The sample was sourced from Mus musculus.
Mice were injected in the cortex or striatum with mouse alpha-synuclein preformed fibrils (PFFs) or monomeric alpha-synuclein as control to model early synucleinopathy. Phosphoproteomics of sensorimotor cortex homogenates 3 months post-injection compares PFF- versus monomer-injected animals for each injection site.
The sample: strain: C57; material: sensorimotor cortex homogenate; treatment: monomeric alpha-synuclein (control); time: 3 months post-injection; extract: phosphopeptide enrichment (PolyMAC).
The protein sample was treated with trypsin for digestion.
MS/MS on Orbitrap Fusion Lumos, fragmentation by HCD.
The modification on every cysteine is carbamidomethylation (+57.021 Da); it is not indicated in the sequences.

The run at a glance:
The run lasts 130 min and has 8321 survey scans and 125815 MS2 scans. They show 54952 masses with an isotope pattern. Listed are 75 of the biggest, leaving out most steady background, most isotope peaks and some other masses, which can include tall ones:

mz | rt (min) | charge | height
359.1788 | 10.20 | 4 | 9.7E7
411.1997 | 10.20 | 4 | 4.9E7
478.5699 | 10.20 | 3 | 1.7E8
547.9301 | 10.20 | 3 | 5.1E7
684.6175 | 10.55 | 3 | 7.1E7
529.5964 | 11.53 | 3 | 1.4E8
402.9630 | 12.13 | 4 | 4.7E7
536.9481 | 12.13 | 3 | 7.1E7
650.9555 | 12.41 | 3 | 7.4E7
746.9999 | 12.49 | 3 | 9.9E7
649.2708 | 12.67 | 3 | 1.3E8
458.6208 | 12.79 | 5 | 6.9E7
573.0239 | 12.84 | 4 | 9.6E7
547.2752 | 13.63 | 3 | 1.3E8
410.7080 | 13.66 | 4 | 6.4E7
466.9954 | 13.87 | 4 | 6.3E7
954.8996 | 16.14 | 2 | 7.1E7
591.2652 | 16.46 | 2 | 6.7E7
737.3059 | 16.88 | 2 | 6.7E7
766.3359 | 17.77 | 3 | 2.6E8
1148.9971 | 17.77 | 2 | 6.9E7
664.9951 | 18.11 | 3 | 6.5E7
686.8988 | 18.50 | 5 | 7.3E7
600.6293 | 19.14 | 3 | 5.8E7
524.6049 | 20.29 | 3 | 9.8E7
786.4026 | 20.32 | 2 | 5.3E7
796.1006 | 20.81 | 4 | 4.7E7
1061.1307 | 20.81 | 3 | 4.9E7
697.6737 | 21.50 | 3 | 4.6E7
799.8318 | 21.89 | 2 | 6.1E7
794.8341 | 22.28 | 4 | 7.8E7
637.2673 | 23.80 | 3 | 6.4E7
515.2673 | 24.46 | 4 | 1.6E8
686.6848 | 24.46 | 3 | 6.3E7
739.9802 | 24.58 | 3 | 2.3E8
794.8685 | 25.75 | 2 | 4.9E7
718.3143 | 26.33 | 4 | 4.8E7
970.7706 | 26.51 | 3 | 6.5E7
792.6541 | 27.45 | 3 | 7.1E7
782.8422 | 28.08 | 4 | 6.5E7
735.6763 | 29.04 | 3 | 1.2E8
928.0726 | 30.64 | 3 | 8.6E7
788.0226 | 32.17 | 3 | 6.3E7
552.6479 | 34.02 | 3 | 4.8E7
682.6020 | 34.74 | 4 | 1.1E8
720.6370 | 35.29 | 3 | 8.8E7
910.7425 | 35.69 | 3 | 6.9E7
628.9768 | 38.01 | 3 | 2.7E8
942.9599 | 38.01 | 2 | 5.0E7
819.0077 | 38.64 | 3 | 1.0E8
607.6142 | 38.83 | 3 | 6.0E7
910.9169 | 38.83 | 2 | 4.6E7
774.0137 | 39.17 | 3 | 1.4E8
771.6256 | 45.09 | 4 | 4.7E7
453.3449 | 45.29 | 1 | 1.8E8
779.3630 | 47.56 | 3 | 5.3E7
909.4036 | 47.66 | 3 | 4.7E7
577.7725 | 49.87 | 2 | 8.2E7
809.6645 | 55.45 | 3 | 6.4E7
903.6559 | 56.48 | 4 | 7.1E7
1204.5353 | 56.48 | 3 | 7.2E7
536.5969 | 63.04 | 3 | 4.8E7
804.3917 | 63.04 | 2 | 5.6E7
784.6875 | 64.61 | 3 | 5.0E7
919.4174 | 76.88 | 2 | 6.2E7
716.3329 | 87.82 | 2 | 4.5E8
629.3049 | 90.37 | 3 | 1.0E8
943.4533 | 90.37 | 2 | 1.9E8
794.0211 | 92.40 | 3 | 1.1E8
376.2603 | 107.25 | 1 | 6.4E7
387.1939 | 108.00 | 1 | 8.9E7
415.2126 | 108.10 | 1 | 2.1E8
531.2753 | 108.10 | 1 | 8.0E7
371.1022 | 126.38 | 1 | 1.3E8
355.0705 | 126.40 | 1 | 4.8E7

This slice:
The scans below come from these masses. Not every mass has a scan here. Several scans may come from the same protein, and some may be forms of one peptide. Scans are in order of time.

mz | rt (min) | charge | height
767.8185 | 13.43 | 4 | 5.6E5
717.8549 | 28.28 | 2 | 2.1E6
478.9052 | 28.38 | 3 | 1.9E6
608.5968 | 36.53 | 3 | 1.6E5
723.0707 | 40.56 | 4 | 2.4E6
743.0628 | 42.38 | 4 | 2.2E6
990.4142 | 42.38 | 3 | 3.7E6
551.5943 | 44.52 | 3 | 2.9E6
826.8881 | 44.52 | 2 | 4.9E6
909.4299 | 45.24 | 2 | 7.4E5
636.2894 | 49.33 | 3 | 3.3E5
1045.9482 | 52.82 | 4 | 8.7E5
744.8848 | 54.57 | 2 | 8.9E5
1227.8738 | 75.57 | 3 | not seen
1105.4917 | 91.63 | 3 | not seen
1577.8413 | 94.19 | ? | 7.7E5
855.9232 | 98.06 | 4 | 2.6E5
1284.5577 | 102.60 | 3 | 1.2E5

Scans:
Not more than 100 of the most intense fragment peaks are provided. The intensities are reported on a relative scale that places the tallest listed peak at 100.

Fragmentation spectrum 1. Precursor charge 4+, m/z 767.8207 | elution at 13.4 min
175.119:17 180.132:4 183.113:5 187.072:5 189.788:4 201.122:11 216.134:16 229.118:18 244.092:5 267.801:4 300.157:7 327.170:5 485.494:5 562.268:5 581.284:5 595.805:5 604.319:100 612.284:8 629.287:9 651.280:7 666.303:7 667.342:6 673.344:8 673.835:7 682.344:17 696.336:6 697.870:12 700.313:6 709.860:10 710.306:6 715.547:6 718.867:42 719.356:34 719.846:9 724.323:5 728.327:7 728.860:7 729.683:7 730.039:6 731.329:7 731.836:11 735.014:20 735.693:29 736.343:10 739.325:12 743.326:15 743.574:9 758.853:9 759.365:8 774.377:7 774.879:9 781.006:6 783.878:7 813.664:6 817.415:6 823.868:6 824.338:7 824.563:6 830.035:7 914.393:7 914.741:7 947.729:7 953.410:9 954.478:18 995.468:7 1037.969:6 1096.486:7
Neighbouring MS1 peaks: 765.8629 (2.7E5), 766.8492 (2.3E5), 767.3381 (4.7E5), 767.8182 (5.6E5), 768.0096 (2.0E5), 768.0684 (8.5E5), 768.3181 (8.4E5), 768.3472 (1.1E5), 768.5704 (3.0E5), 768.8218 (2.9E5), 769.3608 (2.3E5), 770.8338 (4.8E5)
Marked peaks:
- 175.119: y1+ +R
- 817.415: y8+
- 954.478: y9+ +H
- 604.319: y11++ +PR
- 731.329: y13++ +SS[+79.9663]
- 229.118: b2+ +ID
- 300.157: b3+ +A
- 595.805: y11-NH3++
- 682.344: y13-H3PO4++
- 201.122: a2+
- 731.836: y13++ M+1
Top hit: IDAS[+79.9663]KNEEDEGHSNSS[+79.9663]PRHTEAAAAQR picked at isotope +1, 45%; or IDASKNEEDEGHS[+79.9663]NSS[+79.9663]PRHTEAAAAQR picked at isotope +1, 40%
The fragments leave the site open.

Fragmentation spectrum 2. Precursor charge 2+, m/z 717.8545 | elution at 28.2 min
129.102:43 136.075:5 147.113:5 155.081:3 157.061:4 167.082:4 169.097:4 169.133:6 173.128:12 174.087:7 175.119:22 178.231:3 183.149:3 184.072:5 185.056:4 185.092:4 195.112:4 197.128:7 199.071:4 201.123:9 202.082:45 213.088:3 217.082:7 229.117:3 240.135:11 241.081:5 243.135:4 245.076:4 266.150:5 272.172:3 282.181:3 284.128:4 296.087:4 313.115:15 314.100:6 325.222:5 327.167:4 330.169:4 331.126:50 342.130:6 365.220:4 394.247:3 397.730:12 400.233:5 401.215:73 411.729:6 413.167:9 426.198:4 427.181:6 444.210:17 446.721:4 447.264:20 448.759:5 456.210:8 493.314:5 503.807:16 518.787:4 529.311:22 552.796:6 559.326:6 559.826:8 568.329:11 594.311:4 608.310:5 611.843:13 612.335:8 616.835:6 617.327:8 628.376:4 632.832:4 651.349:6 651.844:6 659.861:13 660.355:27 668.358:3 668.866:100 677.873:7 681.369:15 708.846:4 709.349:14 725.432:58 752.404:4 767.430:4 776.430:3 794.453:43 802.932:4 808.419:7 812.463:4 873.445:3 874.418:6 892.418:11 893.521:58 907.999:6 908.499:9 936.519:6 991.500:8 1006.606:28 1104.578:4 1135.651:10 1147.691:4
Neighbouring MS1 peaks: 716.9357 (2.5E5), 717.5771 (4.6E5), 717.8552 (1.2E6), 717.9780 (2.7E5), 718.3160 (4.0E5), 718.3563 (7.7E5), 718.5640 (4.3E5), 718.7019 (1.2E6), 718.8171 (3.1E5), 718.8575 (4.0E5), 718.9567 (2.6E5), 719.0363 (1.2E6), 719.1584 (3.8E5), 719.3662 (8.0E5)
Marked peaks:
- 175.119: y1+ +R
- 401.215: y3+ +PE
- 529.311: y4+ +K
- 628.376: y5+ +V
- 725.432: y6+ +P
- 892.418: y7+ +S[+79.9663]
- 446.721: y7++
- 991.500: y8+ +V
- 1104.578: y9+ +L
- 552.796: y9++
- 617.327: y10++ +E
- 202.082: b2+ +NS
- 331.126: b3+ +E
- 444.210: b4+ +L
- 794.453: y7-H3PO4+
- 874.418: y7-H2O+
- 397.730: y7-H3PO4++
- 893.521: y8-H3PO4+
- 447.264: y8-H3PO4++
- 1006.606: y9-H3PO4+
- 503.807: y9-H3PO4++
- 1135.651: y10-H3PO4+
- 568.329: y10-H3PO4++
- 608.310: y10-H2O++
- 611.843: y11-H3PO4++
- 184.072: b2-H2O+
- 185.056: b2-NH3+
- 313.115: b3-H2O+
- 314.100: b3-NH3+
- 426.198: b4-H2O+
- 427.181: b4-NH3+
- 808.419: b8-H3PO4+
- 936.519: b9-H3PO4+
- 174.087: a2+
- 668.866: parent-H3PO4++
- 708.846: parent-H2O++
- 709.349: parent-NH3++
- 169.133: internal PV-CO
- 197.128: internal PV
- 199.071: internal SE-H2O
- 217.082: internal SE
- 243.135: internal EL
- 325.222: internal PVK
- 330.169: internal SEL
Top hit: NSELVS[+79.9663]PVKPER, 99%

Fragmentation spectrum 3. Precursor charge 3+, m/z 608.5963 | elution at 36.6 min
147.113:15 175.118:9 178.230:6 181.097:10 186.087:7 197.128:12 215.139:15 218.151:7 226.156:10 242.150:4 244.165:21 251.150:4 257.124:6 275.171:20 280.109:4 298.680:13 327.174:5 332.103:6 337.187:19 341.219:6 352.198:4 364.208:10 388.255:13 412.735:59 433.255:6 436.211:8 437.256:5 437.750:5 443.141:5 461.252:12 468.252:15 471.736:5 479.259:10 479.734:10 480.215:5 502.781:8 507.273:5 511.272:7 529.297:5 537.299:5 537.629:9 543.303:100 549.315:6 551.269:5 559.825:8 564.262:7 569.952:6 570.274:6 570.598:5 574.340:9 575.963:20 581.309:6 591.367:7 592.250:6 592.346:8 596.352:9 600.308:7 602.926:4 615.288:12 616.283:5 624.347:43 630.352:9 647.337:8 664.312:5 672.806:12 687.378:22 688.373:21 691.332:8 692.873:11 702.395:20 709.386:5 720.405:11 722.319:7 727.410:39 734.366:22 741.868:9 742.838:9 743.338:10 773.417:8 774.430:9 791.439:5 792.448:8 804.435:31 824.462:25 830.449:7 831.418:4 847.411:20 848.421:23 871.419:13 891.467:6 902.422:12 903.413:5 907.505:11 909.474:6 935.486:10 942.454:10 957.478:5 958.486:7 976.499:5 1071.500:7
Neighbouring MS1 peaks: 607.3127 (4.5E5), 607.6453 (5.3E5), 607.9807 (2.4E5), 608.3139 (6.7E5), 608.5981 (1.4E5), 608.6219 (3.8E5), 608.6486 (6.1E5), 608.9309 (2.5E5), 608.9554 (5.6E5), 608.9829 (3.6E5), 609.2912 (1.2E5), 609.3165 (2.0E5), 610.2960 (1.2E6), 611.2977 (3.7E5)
Marked peaks:
- 175.118: y1+ +R
- 647.337: y5+
- 734.366: y6+ +S
- 871.419: y7+ +H
- 436.211: y7++
- 942.454: y8+ +A
- 471.736: y8++
- 1071.500: y9+ +E
- 615.288: y11++ +SA
- 672.806: y12++ +D
- 242.150: b2+ +QL
- 742.838: y14-H3PO4++
- 602.926: parent-NH3+++
- 743.338: y14-H3PO4++ M+1
Top hit: QLS[+79.9663]ADSAEAHSLNMNR, 90%
Probable second peptide in the scan: EIVHIQAGQCGNQIGAK [z=3] - y1+ 147.113, y2+ 218.151, y3+ 275.171, y4+ 388.255, b4+ 479.259, b5+ 592.346, y6+ 630.352, y7+ 687.378, b6+ 720.405, b7+ 791.439, y8+ 847.411

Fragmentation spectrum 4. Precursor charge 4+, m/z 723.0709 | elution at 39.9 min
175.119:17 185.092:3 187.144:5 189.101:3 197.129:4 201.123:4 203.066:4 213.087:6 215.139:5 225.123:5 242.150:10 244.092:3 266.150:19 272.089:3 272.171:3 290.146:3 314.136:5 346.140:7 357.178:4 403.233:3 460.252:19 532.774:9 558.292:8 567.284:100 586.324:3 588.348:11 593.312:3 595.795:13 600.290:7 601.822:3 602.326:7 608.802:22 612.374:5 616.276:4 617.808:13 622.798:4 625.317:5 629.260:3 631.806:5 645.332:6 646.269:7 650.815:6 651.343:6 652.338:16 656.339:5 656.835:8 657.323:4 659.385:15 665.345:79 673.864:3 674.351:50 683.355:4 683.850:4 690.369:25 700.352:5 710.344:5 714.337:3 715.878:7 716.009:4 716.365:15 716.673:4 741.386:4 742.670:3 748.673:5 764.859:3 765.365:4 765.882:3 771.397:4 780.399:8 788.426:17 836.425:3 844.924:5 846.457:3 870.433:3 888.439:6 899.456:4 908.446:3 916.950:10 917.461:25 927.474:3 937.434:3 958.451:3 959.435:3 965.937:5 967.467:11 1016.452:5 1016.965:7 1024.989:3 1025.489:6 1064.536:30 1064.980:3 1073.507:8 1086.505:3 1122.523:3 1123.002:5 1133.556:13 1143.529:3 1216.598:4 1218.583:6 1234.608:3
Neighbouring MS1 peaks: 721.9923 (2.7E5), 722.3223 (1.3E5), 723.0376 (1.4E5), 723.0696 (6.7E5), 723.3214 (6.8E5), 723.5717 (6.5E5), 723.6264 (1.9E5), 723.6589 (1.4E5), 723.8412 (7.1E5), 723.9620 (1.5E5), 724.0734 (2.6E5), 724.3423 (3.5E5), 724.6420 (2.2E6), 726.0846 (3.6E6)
Marked peaks:
- 175.119: y1+ +R
- 272.171: y2+ +P
- 593.312: y5+ +PHS
- 690.369: y6+ +P
- 650.815: y11++
- 700.352: y12++ +V
- 764.859: y13++ +E
- 937.434: y16++ +SEE
- 965.937: y17++ +G
- 1016.452: y18++ +T
- 748.673: y20+++ +PD
- 242.150: b2+ +LQ
- 357.178: b3+ +D
- 646.269: b6+ +SSD
- 1016.965: b19++
- 601.822: y11-H3PO4++
- 715.878: y13-H3PO4++
- 780.399: y14-H3PO4++
- 844.924: y15-H3PO4++
- 888.439: y16-H3PO4++
- 916.950: y17-H3PO4++
- 967.467: y18-H3PO4++
- 1024.989: y19-H3PO4++
- 1064.980: y19-H2O++
- 1073.507: y20-H3PO4++
- 225.123: b2-NH3+
- 765.365: y13++ M+1
- 1025.489: y19-H3PO4++ M+1
Top hit: LQDSSDPDTGSEEEVSSRLS[+79.9663]PPHSPR, 70%; or LQDSSDPDTGSEEEVS[+79.9663]SRLSPPHSPR, 15%; or LQDSSDPDTGSEEEVSS[+79.9663]RLSPPHSPR, 15%
The fragments leave the site open.

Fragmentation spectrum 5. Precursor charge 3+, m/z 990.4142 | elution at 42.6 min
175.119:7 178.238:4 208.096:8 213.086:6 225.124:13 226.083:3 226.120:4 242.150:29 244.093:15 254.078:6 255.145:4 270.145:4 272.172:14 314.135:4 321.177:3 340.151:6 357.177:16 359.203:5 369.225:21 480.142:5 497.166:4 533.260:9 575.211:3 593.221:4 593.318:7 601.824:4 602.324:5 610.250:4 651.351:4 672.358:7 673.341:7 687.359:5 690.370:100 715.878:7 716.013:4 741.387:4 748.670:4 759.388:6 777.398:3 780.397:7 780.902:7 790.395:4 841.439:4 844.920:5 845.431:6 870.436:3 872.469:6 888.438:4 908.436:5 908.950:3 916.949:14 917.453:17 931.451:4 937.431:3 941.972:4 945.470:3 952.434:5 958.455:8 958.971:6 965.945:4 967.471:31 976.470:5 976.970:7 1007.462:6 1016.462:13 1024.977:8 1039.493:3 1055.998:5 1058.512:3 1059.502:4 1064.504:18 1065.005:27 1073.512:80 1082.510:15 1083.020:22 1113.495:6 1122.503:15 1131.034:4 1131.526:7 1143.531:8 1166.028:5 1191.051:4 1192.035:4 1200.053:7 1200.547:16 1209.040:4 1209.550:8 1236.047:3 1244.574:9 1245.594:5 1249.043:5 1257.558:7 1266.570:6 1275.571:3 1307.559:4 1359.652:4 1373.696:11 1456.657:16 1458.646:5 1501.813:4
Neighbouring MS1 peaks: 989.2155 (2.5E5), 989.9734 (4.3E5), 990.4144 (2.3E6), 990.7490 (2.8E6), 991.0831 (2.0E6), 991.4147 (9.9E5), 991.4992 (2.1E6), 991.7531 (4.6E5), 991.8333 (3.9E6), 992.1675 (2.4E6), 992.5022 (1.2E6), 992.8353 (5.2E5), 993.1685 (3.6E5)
Marked peaks:
- 175.119: y1+ +R
- 272.172: y2+ +P
- 359.203: y3+ +S
- 593.318: y5+ +PH
- 690.370: y6+ +P
- 937.431: y16++
- 965.945: y17++ +G
- 1016.462: y18++ +T
- 1122.503: y20++ +PD
- 242.150: b2+ +LQ
- 357.177: b3+ +D
- 255.145: y2-NH3+
- 672.358: y6-H2O+
- 673.341: y6-NH3+
- 759.388: y7-H3PO4+
- 872.469: y8-H3PO4+
- 952.434: y8-H2O+
- 601.824: y11-H3PO4++
- 715.878: y13-H3PO4++
- 780.397: y14-H3PO4++
- 844.920: y15-H3PO4++
- 888.438: y16-H3PO4++
- 916.949: y17-H3PO4++
- 967.471: y18-H3PO4++
- 1007.462: y18-H2O++
- 1073.512: y20-H3PO4++
- 1113.495: y20-H2O++
- 1131.034: y21-H3PO4++
- 225.124: b2-NH3+
- 340.151: b3-NH3+
- 213.086: internal DP
- 244.093: internal QD
- 314.135: internal PDT
- 602.324: y11-H3PO4++ M+1
- 780.902: y14-H3PO4++ M+1
- 917.453: y17-H3PO4++ M+1
- 1131.526: y21-H3PO4++ M+1
Top hit: LQDSS[+79.9663]DPDTGSEEEVSSRLS[+79.9663]PPHSPR, 45%; or LQDS[+79.9663]SDPDTGSEEEVSSRLS[+79.9663]PPHSPR, 45%
The fragments leave the site open.

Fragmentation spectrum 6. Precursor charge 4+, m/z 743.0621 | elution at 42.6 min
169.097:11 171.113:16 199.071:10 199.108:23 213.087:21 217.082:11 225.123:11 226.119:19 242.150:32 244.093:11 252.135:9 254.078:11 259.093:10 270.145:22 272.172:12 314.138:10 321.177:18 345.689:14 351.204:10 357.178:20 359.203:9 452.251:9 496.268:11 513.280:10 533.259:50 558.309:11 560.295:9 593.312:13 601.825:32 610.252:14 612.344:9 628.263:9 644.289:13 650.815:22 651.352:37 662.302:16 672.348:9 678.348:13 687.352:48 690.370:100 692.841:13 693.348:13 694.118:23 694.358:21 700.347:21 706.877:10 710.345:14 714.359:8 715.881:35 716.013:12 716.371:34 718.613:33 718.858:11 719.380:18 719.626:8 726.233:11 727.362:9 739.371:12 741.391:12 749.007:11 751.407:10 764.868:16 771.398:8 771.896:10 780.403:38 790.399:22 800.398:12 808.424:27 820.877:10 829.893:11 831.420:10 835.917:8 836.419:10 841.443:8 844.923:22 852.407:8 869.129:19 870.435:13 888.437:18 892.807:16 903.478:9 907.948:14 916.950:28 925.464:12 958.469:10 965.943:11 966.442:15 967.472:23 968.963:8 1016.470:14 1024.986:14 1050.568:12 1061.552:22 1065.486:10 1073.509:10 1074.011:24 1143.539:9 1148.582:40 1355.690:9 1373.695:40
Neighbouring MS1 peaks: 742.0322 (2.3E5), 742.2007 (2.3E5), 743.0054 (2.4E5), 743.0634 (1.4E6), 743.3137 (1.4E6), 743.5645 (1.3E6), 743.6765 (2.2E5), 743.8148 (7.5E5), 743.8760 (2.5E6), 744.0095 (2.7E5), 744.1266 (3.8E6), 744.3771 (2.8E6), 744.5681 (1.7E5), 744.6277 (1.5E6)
Marked peaks:
- 272.172: y2+ +PR
- 359.203: y3+ +S
- 496.268: y4+ +H
- 593.312: y5+ +P
- 690.370: y6+ +P
- 345.689: y6++
- 650.815: y11++
- 700.347: y12++ +V
- 764.868: y13++ +E
- 965.943: y17++
- 644.289: y17+++
- 1016.470: y18++ +T
- 242.150: b2+ +LQ
- 357.178: b3+ +D
- 726.233: b6+ +SS[+79.9663]D
- 672.348: y6-H2O+
- 558.309: y10-H3PO4++
- 601.825: y11-H3PO4++
- 651.352: y12-H3PO4++
- 715.881: y13-H3PO4++
- 780.403: y14-H3PO4++
- 820.877: y14-NH3++
- 844.923: y15-H3PO4++
- 888.437: y16-H3PO4++
- 916.950: y17-H3PO4++
- 967.472: y18-H3PO4++
- 1024.986: y19-H3PO4++
- 1073.509: y20-H3PO4++
- 225.123: b2-NH3+
- 628.263: b6-H3PO4+
- 314.138: internal PDT
- 966.442: y17++ M+1
- 1074.011: y20-H3PO4++ M+1
Top hit: LQDSS[+79.9663]DPDTGSEEEVSSRLS[+79.9663]PPHSPR, 35%; or LQDS[+79.9663]SDPDTGSEEEVSSRLS[+79.9663]PPHSPR, 30%; or LQDSS[+79.9663]DPDTGSEEEVSS[+79.9663]RLSPPHSPR, 15%; or LQDS[+79.9663]SDPDTGSEEEVSS[+79.9663]RLSPPHSPR, 15%
The fragments leave the site open.

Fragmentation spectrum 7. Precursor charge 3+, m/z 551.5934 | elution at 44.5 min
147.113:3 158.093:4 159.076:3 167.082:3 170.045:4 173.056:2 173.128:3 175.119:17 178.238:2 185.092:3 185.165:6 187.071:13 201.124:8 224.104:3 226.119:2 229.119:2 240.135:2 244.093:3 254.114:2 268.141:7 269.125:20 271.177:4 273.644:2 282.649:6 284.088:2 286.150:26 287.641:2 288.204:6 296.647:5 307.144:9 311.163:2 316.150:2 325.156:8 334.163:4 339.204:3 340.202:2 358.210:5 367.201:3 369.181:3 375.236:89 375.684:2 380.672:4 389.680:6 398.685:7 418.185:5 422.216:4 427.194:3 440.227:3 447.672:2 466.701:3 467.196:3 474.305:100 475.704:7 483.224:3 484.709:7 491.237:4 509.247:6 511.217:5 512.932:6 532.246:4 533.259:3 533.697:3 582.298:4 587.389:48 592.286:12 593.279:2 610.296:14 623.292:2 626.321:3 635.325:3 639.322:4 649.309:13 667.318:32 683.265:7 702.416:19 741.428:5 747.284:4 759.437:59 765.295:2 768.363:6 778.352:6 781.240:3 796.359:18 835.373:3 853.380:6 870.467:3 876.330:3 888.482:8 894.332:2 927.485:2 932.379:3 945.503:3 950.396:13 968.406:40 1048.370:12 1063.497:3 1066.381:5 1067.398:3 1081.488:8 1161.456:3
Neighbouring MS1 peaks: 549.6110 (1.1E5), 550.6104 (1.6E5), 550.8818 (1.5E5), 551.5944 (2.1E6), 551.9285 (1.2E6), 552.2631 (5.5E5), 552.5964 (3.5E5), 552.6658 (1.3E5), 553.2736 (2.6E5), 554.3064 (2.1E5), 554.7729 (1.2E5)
Marked peaks:
- 175.119: y1+ +R
- 288.204: y2+ +L
- 375.236: y3+ +S
- 474.305: y4+ +V
- 587.389: y5+ +L
- 702.416: y6+ +D
- 759.437: y7+ +G
- 888.482: y8+ +E
- 945.503: y9+ +G
- 286.150: b2+ +ER
- 440.227: b4+ +PG
- 765.295: b7+ +S[+79.9663]TG
- 894.332: b8+ +E
- 447.672: b8++
- 1066.381: b10+ +GD
- 533.697: b10++
- 158.093: y1-NH3+
- 271.177: y2-NH3+
- 358.210: y3-NH3+
- 741.428: y7-H2O+
- 870.467: y8-H2O+
- 927.485: y9-H2O+
- 635.325: y13-H3PO4++
- 268.141: b2-H2O+
- 269.125: b2-NH3+
- 422.216: b4-H2O+
- 509.247: b5-H3PO4+
- 610.296: b6-H3PO4+
- 667.318: b7-H3PO4+
- 747.284: b7-H2O+
- 334.163: b7-H3PO4++
- 796.359: b8-H3PO4+
- 876.330: b8-H2O+
- 398.685: b8-H3PO4++
- 853.380: b9-H3PO4+
- 427.194: b9-H3PO4++
- 968.406: b10-H3PO4+
- 1048.370: b10-H2O+
- 484.709: b10-H3PO4++
- 1081.488: b11-H3PO4+
- 1161.456: b11-H2O+
- 159.076: internal TG
- 173.056: internal GD
- 173.128: internal SL-CO
- 187.071: internal GE
- 201.124: internal SL
- 229.119: internal DL
- 244.093: internal GEG
Top hit: ERPGS[+79.9663]TGEGDLVSLR, 95%; or ERPGST[+79.9663]GEGDLVSLR, 5%
The fragments leave the site open.

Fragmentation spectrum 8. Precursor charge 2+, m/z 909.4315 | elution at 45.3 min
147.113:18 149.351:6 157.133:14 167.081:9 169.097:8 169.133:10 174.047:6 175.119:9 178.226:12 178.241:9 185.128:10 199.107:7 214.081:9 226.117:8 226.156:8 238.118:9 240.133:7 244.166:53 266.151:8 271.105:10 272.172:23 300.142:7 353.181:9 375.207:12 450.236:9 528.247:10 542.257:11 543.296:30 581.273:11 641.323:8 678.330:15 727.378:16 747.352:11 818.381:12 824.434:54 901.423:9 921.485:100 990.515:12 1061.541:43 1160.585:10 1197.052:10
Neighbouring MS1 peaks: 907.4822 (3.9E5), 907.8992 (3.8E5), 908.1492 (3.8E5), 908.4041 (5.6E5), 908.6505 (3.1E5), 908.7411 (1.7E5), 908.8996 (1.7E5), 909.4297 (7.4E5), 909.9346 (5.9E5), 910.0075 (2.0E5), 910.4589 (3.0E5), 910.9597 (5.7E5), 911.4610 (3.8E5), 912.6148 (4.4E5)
Marked peaks:
- 147.113: y1+ +K
- 244.166: y2+ +P
- 375.207: y3+ +M
- 543.296: y5+ +PA
- 727.378: y7+ +PS
- 824.434: y8+ +P
- 921.485: y9+ +P
- 185.128: b2+ +AL
- 226.156: y2-H2O+
- 990.515: y10-H3PO4+
- 1061.541: y11-H3PO4+
- 542.257: b7-H2O+
- 641.323: b8-H2O+
- 157.133: a2+
- 169.097: internal PA
- 353.181: internal PSPA
- 450.236: internal PPSPA
- 581.273: internal PPSPAM
Top hit: ALSSGGSVAS[+79.9663]PPPSPAMPK, 99%

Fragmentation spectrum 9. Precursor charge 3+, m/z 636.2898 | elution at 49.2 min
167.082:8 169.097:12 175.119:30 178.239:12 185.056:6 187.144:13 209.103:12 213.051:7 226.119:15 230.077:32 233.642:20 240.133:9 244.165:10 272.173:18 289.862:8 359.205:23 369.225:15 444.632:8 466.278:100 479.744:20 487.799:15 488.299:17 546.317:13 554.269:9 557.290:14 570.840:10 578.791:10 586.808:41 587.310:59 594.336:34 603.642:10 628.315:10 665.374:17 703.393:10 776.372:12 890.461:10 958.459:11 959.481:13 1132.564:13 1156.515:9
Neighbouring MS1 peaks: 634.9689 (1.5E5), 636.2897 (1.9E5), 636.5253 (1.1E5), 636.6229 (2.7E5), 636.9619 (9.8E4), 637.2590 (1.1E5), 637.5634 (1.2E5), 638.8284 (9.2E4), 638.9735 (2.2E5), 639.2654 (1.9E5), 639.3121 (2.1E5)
Marked peaks:
- 175.119: y1+ +R
- 272.173: y2+ +P
- 369.225: y3+ +P
- 466.278: y4+ +P
- 233.642: y4++
- 594.336: y6+ +GA
- 665.374: y7+ +A
- 230.077: b2+ +DN
- 1132.564: y11-H3PO4+
- 213.051: b2-NH3+
- 226.119: internal GAP
Top hit: DNFTKAPS[+79.9663]WDAGAPPPR, 90%; or DNFT[+79.9663]KAPSWDAGAPPPR, 5%
The fragments leave the site open.

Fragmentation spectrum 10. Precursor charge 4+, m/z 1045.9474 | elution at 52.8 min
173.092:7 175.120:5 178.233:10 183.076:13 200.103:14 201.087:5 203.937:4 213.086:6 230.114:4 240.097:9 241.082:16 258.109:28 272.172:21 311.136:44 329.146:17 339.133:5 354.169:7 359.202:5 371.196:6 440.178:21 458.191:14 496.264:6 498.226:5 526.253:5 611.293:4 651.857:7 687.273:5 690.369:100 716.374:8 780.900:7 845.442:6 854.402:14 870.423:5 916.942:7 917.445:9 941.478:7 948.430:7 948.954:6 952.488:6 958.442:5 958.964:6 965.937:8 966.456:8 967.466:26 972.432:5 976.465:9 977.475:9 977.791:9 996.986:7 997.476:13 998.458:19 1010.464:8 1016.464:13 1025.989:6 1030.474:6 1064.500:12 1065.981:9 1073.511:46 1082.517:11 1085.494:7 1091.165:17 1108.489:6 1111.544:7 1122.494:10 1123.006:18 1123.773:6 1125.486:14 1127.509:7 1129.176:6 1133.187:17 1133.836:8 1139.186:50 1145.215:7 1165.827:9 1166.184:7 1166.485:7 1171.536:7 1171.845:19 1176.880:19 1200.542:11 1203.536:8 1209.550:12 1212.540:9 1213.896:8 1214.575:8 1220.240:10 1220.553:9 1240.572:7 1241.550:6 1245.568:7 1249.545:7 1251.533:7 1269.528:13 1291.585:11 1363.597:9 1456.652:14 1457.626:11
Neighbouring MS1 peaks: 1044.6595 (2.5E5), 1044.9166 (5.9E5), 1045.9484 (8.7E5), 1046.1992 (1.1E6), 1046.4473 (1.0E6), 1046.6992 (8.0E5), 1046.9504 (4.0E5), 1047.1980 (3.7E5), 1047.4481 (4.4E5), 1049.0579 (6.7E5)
Marked peaks:
- 175.120: y1+ +R
- 272.172: y2+ +P
- 359.202: y3+ +S
- 496.264: y4+ +H
- 690.369: y6+ +PP
- 965.937: y17++
- 1016.464: y18++ +T
- 1122.494: y20++ +PD
- 201.087: b2+ +EA
- 329.146: b3+ +Q
- 458.191: b4+ +E
- 916.942: y17-H3PO4++
- 967.466: y18-H3PO4++
- 1073.511: y20-H3PO4++
- 183.076: b2-H2O+
- 311.136: b3-H2O+
- 440.178: b4-H2O+
- 173.092: a2+
- 371.196: internal QEL
- 917.445: y17-H3PO4++ M+1
Top hit: EAQELGS[+79.9663]PEDRLQDSSDPDTGSEEEVSSRLS[+79.9663]PPHSPR, 35%; or EAQELGS[+79.9663]PEDRLQDSSDPDTGS[+79.9663]EEEVSSRLSPPHSPR, 10%; or EAQELGS[+79.9663]PEDRLQDSSDPDTGSEEEVSS[+79.9663]RLSPPHSPR, 10%; or EAQELGS[+79.9663]PEDRLQDSSDPDTGSEEEVS[+79.9663]SRLSPPHSPR, 10%
The fragments leave the site open.

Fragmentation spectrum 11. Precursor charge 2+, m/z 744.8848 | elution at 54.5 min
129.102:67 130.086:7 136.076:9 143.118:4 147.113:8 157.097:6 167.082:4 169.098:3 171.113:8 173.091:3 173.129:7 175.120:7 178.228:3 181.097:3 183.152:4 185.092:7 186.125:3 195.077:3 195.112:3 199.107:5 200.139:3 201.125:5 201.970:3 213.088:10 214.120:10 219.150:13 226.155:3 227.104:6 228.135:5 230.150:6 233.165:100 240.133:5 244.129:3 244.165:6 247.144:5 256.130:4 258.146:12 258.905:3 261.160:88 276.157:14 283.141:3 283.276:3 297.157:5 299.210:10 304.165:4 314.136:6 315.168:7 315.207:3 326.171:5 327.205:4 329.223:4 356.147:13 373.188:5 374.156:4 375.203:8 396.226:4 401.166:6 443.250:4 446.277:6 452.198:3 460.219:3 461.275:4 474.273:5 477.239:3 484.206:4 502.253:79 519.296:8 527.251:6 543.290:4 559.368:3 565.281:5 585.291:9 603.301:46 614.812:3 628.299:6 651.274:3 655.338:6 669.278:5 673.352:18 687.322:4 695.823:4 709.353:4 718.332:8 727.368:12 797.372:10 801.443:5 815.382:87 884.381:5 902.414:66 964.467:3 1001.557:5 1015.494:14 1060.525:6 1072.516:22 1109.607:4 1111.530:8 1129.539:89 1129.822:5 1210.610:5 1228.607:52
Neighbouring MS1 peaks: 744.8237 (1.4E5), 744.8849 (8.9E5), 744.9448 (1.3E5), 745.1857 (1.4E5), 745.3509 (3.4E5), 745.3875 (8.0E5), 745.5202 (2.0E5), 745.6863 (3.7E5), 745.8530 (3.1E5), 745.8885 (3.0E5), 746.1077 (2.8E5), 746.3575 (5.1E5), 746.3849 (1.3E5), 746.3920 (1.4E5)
Marked peaks:
- 147.113: y1+ +K
- 276.157: y2+ +E
- 502.253: y4+ +PE
- 603.301: y5+ +T
- 718.332: y6+ +D
- 815.382: y7+ +P
- 902.414: y8+ +S
- 1015.494: y9+ +L
- 1072.516: y10+ +G
- 1129.539: y11+ +G
- 565.281: y11++
- 1228.607: y12+ +V
- 614.812: y12++
- 261.160: b2+ +IF
- 474.273: b5+ +VGG
- 129.102: y1-H2O+
- 130.086: y1-NH3+
- 258.146: y2-H2O+
- 585.291: y5-H2O+
- 797.372: y7-H2O+
- 1111.530: y11-H2O+
- 1210.610: y12-H2O+
- 233.165: a2+
- 446.277: a5+
- 143.118: internal GL-CO
- 157.097: internal VG
- 167.082: internal SP-H2O
- 171.113: internal GL
- 173.129: internal LS-CO
- 181.097: internal TP-H2O
- 185.092: internal SP
- 199.107: internal TP
- 201.125: internal LS
- 213.088: internal PD
- 214.120: internal VGG
- 219.150: internal FV-CO
- 227.104: internal PE
- 228.135: internal GGL
- 247.144: internal FV
- 304.165: internal FVG
- 314.136: internal PDT
- 315.168: internal GGLS
- 327.205: internal VGGL
- 356.147: internal PEE
- 401.166: internal SPDT
- 669.278: internal PDTPEE
Top hit: IFVGGLSPDTPEEK, 99%

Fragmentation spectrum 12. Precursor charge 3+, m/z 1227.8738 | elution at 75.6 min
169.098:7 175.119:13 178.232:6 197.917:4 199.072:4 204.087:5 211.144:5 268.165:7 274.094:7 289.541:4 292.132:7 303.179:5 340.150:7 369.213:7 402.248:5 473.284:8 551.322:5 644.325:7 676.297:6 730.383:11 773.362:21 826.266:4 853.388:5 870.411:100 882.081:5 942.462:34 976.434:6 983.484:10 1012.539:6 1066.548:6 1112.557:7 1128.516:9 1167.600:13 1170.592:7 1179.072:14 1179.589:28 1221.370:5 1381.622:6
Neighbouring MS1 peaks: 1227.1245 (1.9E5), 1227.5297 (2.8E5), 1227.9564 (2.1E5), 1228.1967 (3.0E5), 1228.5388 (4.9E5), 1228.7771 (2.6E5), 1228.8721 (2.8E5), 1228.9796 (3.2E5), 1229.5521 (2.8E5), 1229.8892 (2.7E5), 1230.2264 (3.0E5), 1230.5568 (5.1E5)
Marked peaks:
- 175.119: y1+ +R
- 303.179: y2+ +Q
- 402.248: y3+ +V
- 473.284: y4+ +A
- 730.383: y6+ +QE
- 942.462: y8+ +PD
- 1128.516: y10+ +GE
- 551.322: b6+
- 1167.600: b12+
- 268.165: internal PAV
- 369.213: internal TPAV
Top hit: GPSPLVTM[+15.9949]TPAVPAVT[+79.9663]PVDEESS[+79.9663]DGEPDQEAVQR, 35%; or GPSPLVTM[+15.9949]TPAVPAVT[+79.9663]PVDEES[+79.9663]SDGEPDQEAVQR, 25%; or GPSPLVTM[+15.9949]TPAVPAVTPVDEES[+79.9663]S[+79.9663]DGEPDQEAVQR, 15%
The fragments leave the site open.

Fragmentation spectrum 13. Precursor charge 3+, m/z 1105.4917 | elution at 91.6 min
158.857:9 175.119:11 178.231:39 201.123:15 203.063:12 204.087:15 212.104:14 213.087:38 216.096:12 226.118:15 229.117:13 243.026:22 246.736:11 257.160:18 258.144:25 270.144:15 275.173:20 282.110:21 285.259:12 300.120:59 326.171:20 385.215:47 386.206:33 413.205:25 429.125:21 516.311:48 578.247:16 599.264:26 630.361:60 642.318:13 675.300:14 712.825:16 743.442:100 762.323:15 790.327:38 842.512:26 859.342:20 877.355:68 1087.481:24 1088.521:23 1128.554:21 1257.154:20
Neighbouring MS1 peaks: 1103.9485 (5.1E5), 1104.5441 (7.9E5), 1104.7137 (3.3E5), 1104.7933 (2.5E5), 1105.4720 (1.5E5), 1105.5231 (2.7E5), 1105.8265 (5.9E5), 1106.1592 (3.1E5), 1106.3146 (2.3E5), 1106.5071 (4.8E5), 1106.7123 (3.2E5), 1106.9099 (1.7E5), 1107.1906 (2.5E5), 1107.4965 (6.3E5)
Marked peaks:
- 275.173: y2+ +QK
- 516.311: y4+ +LQ
- 630.361: y5+ +N
- 743.442: y6+ +L
- 842.512: y7+ +V
- 300.120: b3+ +SPD
- 413.205: b4+ +L
- 599.264: b6+ +GE
- 762.323: b7+ +Y
- 877.355: b8+ +D
- 1087.481: b10+ +PL
- 257.160: y2-H2O+
- 258.144: y2-NH3+
- 386.206: y3-NH3+
- 282.110: b3-H2O+
- 859.342: b8-H2O+
- 201.123: internal DL-CO
- 213.087: internal PD
- 229.117: internal DL
- 326.171: internal PDL
- 675.300: internal PDLGEY
Top hit: SPDLGEYDPLTQADSDES[+79.9663]EDDLVLNLQQK, 60%; or SPDLGEYDPLTQADS[+79.9663]DESEDDLVLNLQQK, 20%; or SPDLGEYDPLT[+79.9663]QADSDESEDDLVLNLQQK, 10%
The fragments leave the site open.

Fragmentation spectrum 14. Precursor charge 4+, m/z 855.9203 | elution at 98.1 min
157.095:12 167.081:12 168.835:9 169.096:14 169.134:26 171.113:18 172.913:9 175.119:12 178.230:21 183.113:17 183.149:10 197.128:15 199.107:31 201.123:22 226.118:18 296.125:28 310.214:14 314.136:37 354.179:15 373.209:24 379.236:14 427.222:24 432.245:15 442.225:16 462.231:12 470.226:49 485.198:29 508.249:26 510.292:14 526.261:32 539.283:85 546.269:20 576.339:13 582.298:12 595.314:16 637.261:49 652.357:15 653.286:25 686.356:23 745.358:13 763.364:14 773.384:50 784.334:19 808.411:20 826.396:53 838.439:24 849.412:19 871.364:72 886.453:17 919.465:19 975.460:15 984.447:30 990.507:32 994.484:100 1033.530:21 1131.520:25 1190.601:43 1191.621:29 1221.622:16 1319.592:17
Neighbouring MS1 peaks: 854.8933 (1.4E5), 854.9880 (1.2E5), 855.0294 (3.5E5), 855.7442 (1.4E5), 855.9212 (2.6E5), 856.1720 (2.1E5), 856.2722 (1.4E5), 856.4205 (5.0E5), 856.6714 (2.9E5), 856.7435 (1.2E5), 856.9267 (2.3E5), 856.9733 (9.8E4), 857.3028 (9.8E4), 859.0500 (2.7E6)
Marked peaks:
- 373.209: y3+ +PEK
- 637.261: y5+ +PS[+79.9663]
- 784.334: y6+ +F
- 871.364: y7+ +S
- 984.447: y8+ +L
- 1131.520: y9+ +F
- 1319.592: y11+ +ST
- 826.396: b8+
- 994.484: b10+ +PA
- 1190.601: b12+ +PV
- 442.225: y4-H3PO4+
- 539.283: y5-H3PO4+
- 686.356: y6-H3PO4+
- 773.384: y7-H3PO4+
- 1033.530: y9-H3PO4+
- 1221.622: y11-H3PO4+
- 169.096: internal PA
- 169.134: internal PV-CO
- 171.113: internal PT-CO
- 183.113: internal LS-H2O
- 197.128: internal PV
- 199.107: internal PT
- 201.123: internal LS
- 296.125: internal PTD-H2O
- 310.214: internal PVL
- 314.136: internal PTD
- 427.222: internal PTDL
- 485.198: internal PNSGE
Top hit: ILDPNSGEPAPVLSSPTPTDLSTFLSFPS[+79.9663]PEK, 90%

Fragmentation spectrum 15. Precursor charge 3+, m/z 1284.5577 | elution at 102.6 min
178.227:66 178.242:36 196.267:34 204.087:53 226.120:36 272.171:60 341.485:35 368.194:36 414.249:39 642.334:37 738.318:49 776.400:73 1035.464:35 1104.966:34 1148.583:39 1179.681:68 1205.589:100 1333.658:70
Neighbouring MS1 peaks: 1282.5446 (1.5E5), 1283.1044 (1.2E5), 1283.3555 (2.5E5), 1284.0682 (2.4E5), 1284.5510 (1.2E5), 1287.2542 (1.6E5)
Marked peaks:
- 272.171: y2+ +PR
- 414.249: y4+ +AA
- 776.400: y7+ +SFQ
- 1148.583: y11+
- 1205.589: y12+ +G
- 1333.658: y14+ +GA
- 226.120: internal PQ
- 368.194: internal QAAP
Top hit: EDAGTQAGAQACVSVAVS[+79.9663]PMS[+79.9663]PQDGAGGPAFSFQAAPR picked at isotope +1, 15%; or EDAGT[+79.9663]QAGAQACVSVAVSPMS[+79.9663]PQDGAGGPAFSFQAAPR picked at isotope +1, 15%; or EDAGT[+79.9663]QAGAQACVSVAVS[+79.9663]PMSPQDGAGGPAFSFQAAPR picked at isotope +1, 15%; or EDAGTQAGAQACVS[+79.9663]VAVSPMS[+79.9663]PQDGAGGPAFSFQAAPR picked at isotope +1, 5%
The fragments leave the site open.

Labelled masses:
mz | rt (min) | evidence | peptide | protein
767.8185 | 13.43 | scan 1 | IDAS[+79.9663]KNEEDEGHSNSS[+79.9663]PRHTEAAAAQR picked at isotope +1 (only a guess) | Hnrnpd, if the peptide is right
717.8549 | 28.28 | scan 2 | NSELVS[+79.9663]PVKPER | Gprin1
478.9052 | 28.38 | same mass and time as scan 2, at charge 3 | NSELVS[+79.9663]PVKPER | Gprin1
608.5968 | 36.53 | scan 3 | QLS[+79.9663]ADSAEAHSLNMNR | Sik3
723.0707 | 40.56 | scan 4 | LQDSSDPDTGSEEEVSSRLS[+79.9663]PPHSPR (site uncertain) | Arhgef2
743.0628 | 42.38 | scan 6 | LQDSS[+79.9663]DPDTGSEEEVSSRLS[+79.9663]PPHSPR (site uncertain) | Arhgef2
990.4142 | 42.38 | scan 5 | LQDSS[+79.9663]DPDTGSEEEVSSRLS[+79.9663]PPHSPR (site uncertain) | Arhgef2
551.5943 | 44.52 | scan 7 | ERPGS[+79.9663]TGEGDLVSLR (site uncertain) | Gprin1
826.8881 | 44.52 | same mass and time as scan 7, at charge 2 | ERPGS[+79.9663]TGEGDLVSLR (site uncertain) | Gprin1
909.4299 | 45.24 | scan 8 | ALSSGGSVAS[+79.9663]PPPSPAMPK | Gigyf1
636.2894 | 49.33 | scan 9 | DNFTKAPS[+79.9663]WDAGAPPPR (site uncertain) | Gprin1
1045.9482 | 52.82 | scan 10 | EAQELGS[+79.9663]PEDRLQDSSDPDTGSEEEVSSRLS[+79.9663]PPHSPR (only a guess) | Arhgef2, if the peptide is right
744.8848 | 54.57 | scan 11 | IFVGGLSPDTPEEK | Hnrnpd
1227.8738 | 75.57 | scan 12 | GPSPLVTM[+15.9949]TPAVPAVT[+79.9663]PVDEESS[+79.9663]DGEPDQEAVQR (only a guess) | Sik3, if the peptide is right
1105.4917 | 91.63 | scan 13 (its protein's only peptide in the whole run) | SPDLGEYDPLTQADSDES[+79.9663]EDDLVLNLQQK (site uncertain) | Fam234b (rests on one peptide)
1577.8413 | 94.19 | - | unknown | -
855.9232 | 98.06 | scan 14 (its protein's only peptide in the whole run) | ILDPNSGEPAPVLSSPTPTDLSTFLSFPS[+79.9663]PEK | Rangap1 (rests on one peptide)
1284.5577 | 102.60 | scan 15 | EDAGTQAGAQACVSVAVS[+79.9663]PMS[+79.9663]PQDGAGGPAFSFQAAPR picked at isotope +1 (only a guess) | Gprin1, if the peptide is right

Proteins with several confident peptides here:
- Scans 2, 7 and 9: 3 peptides of G protein-regulated inducer of neurite outgrowth 1 (Gprin1, Q3UNH4). These scans cover residues 215-229, 364-375 and 707-723 of its 932 residues. Scan 15 may belong here too.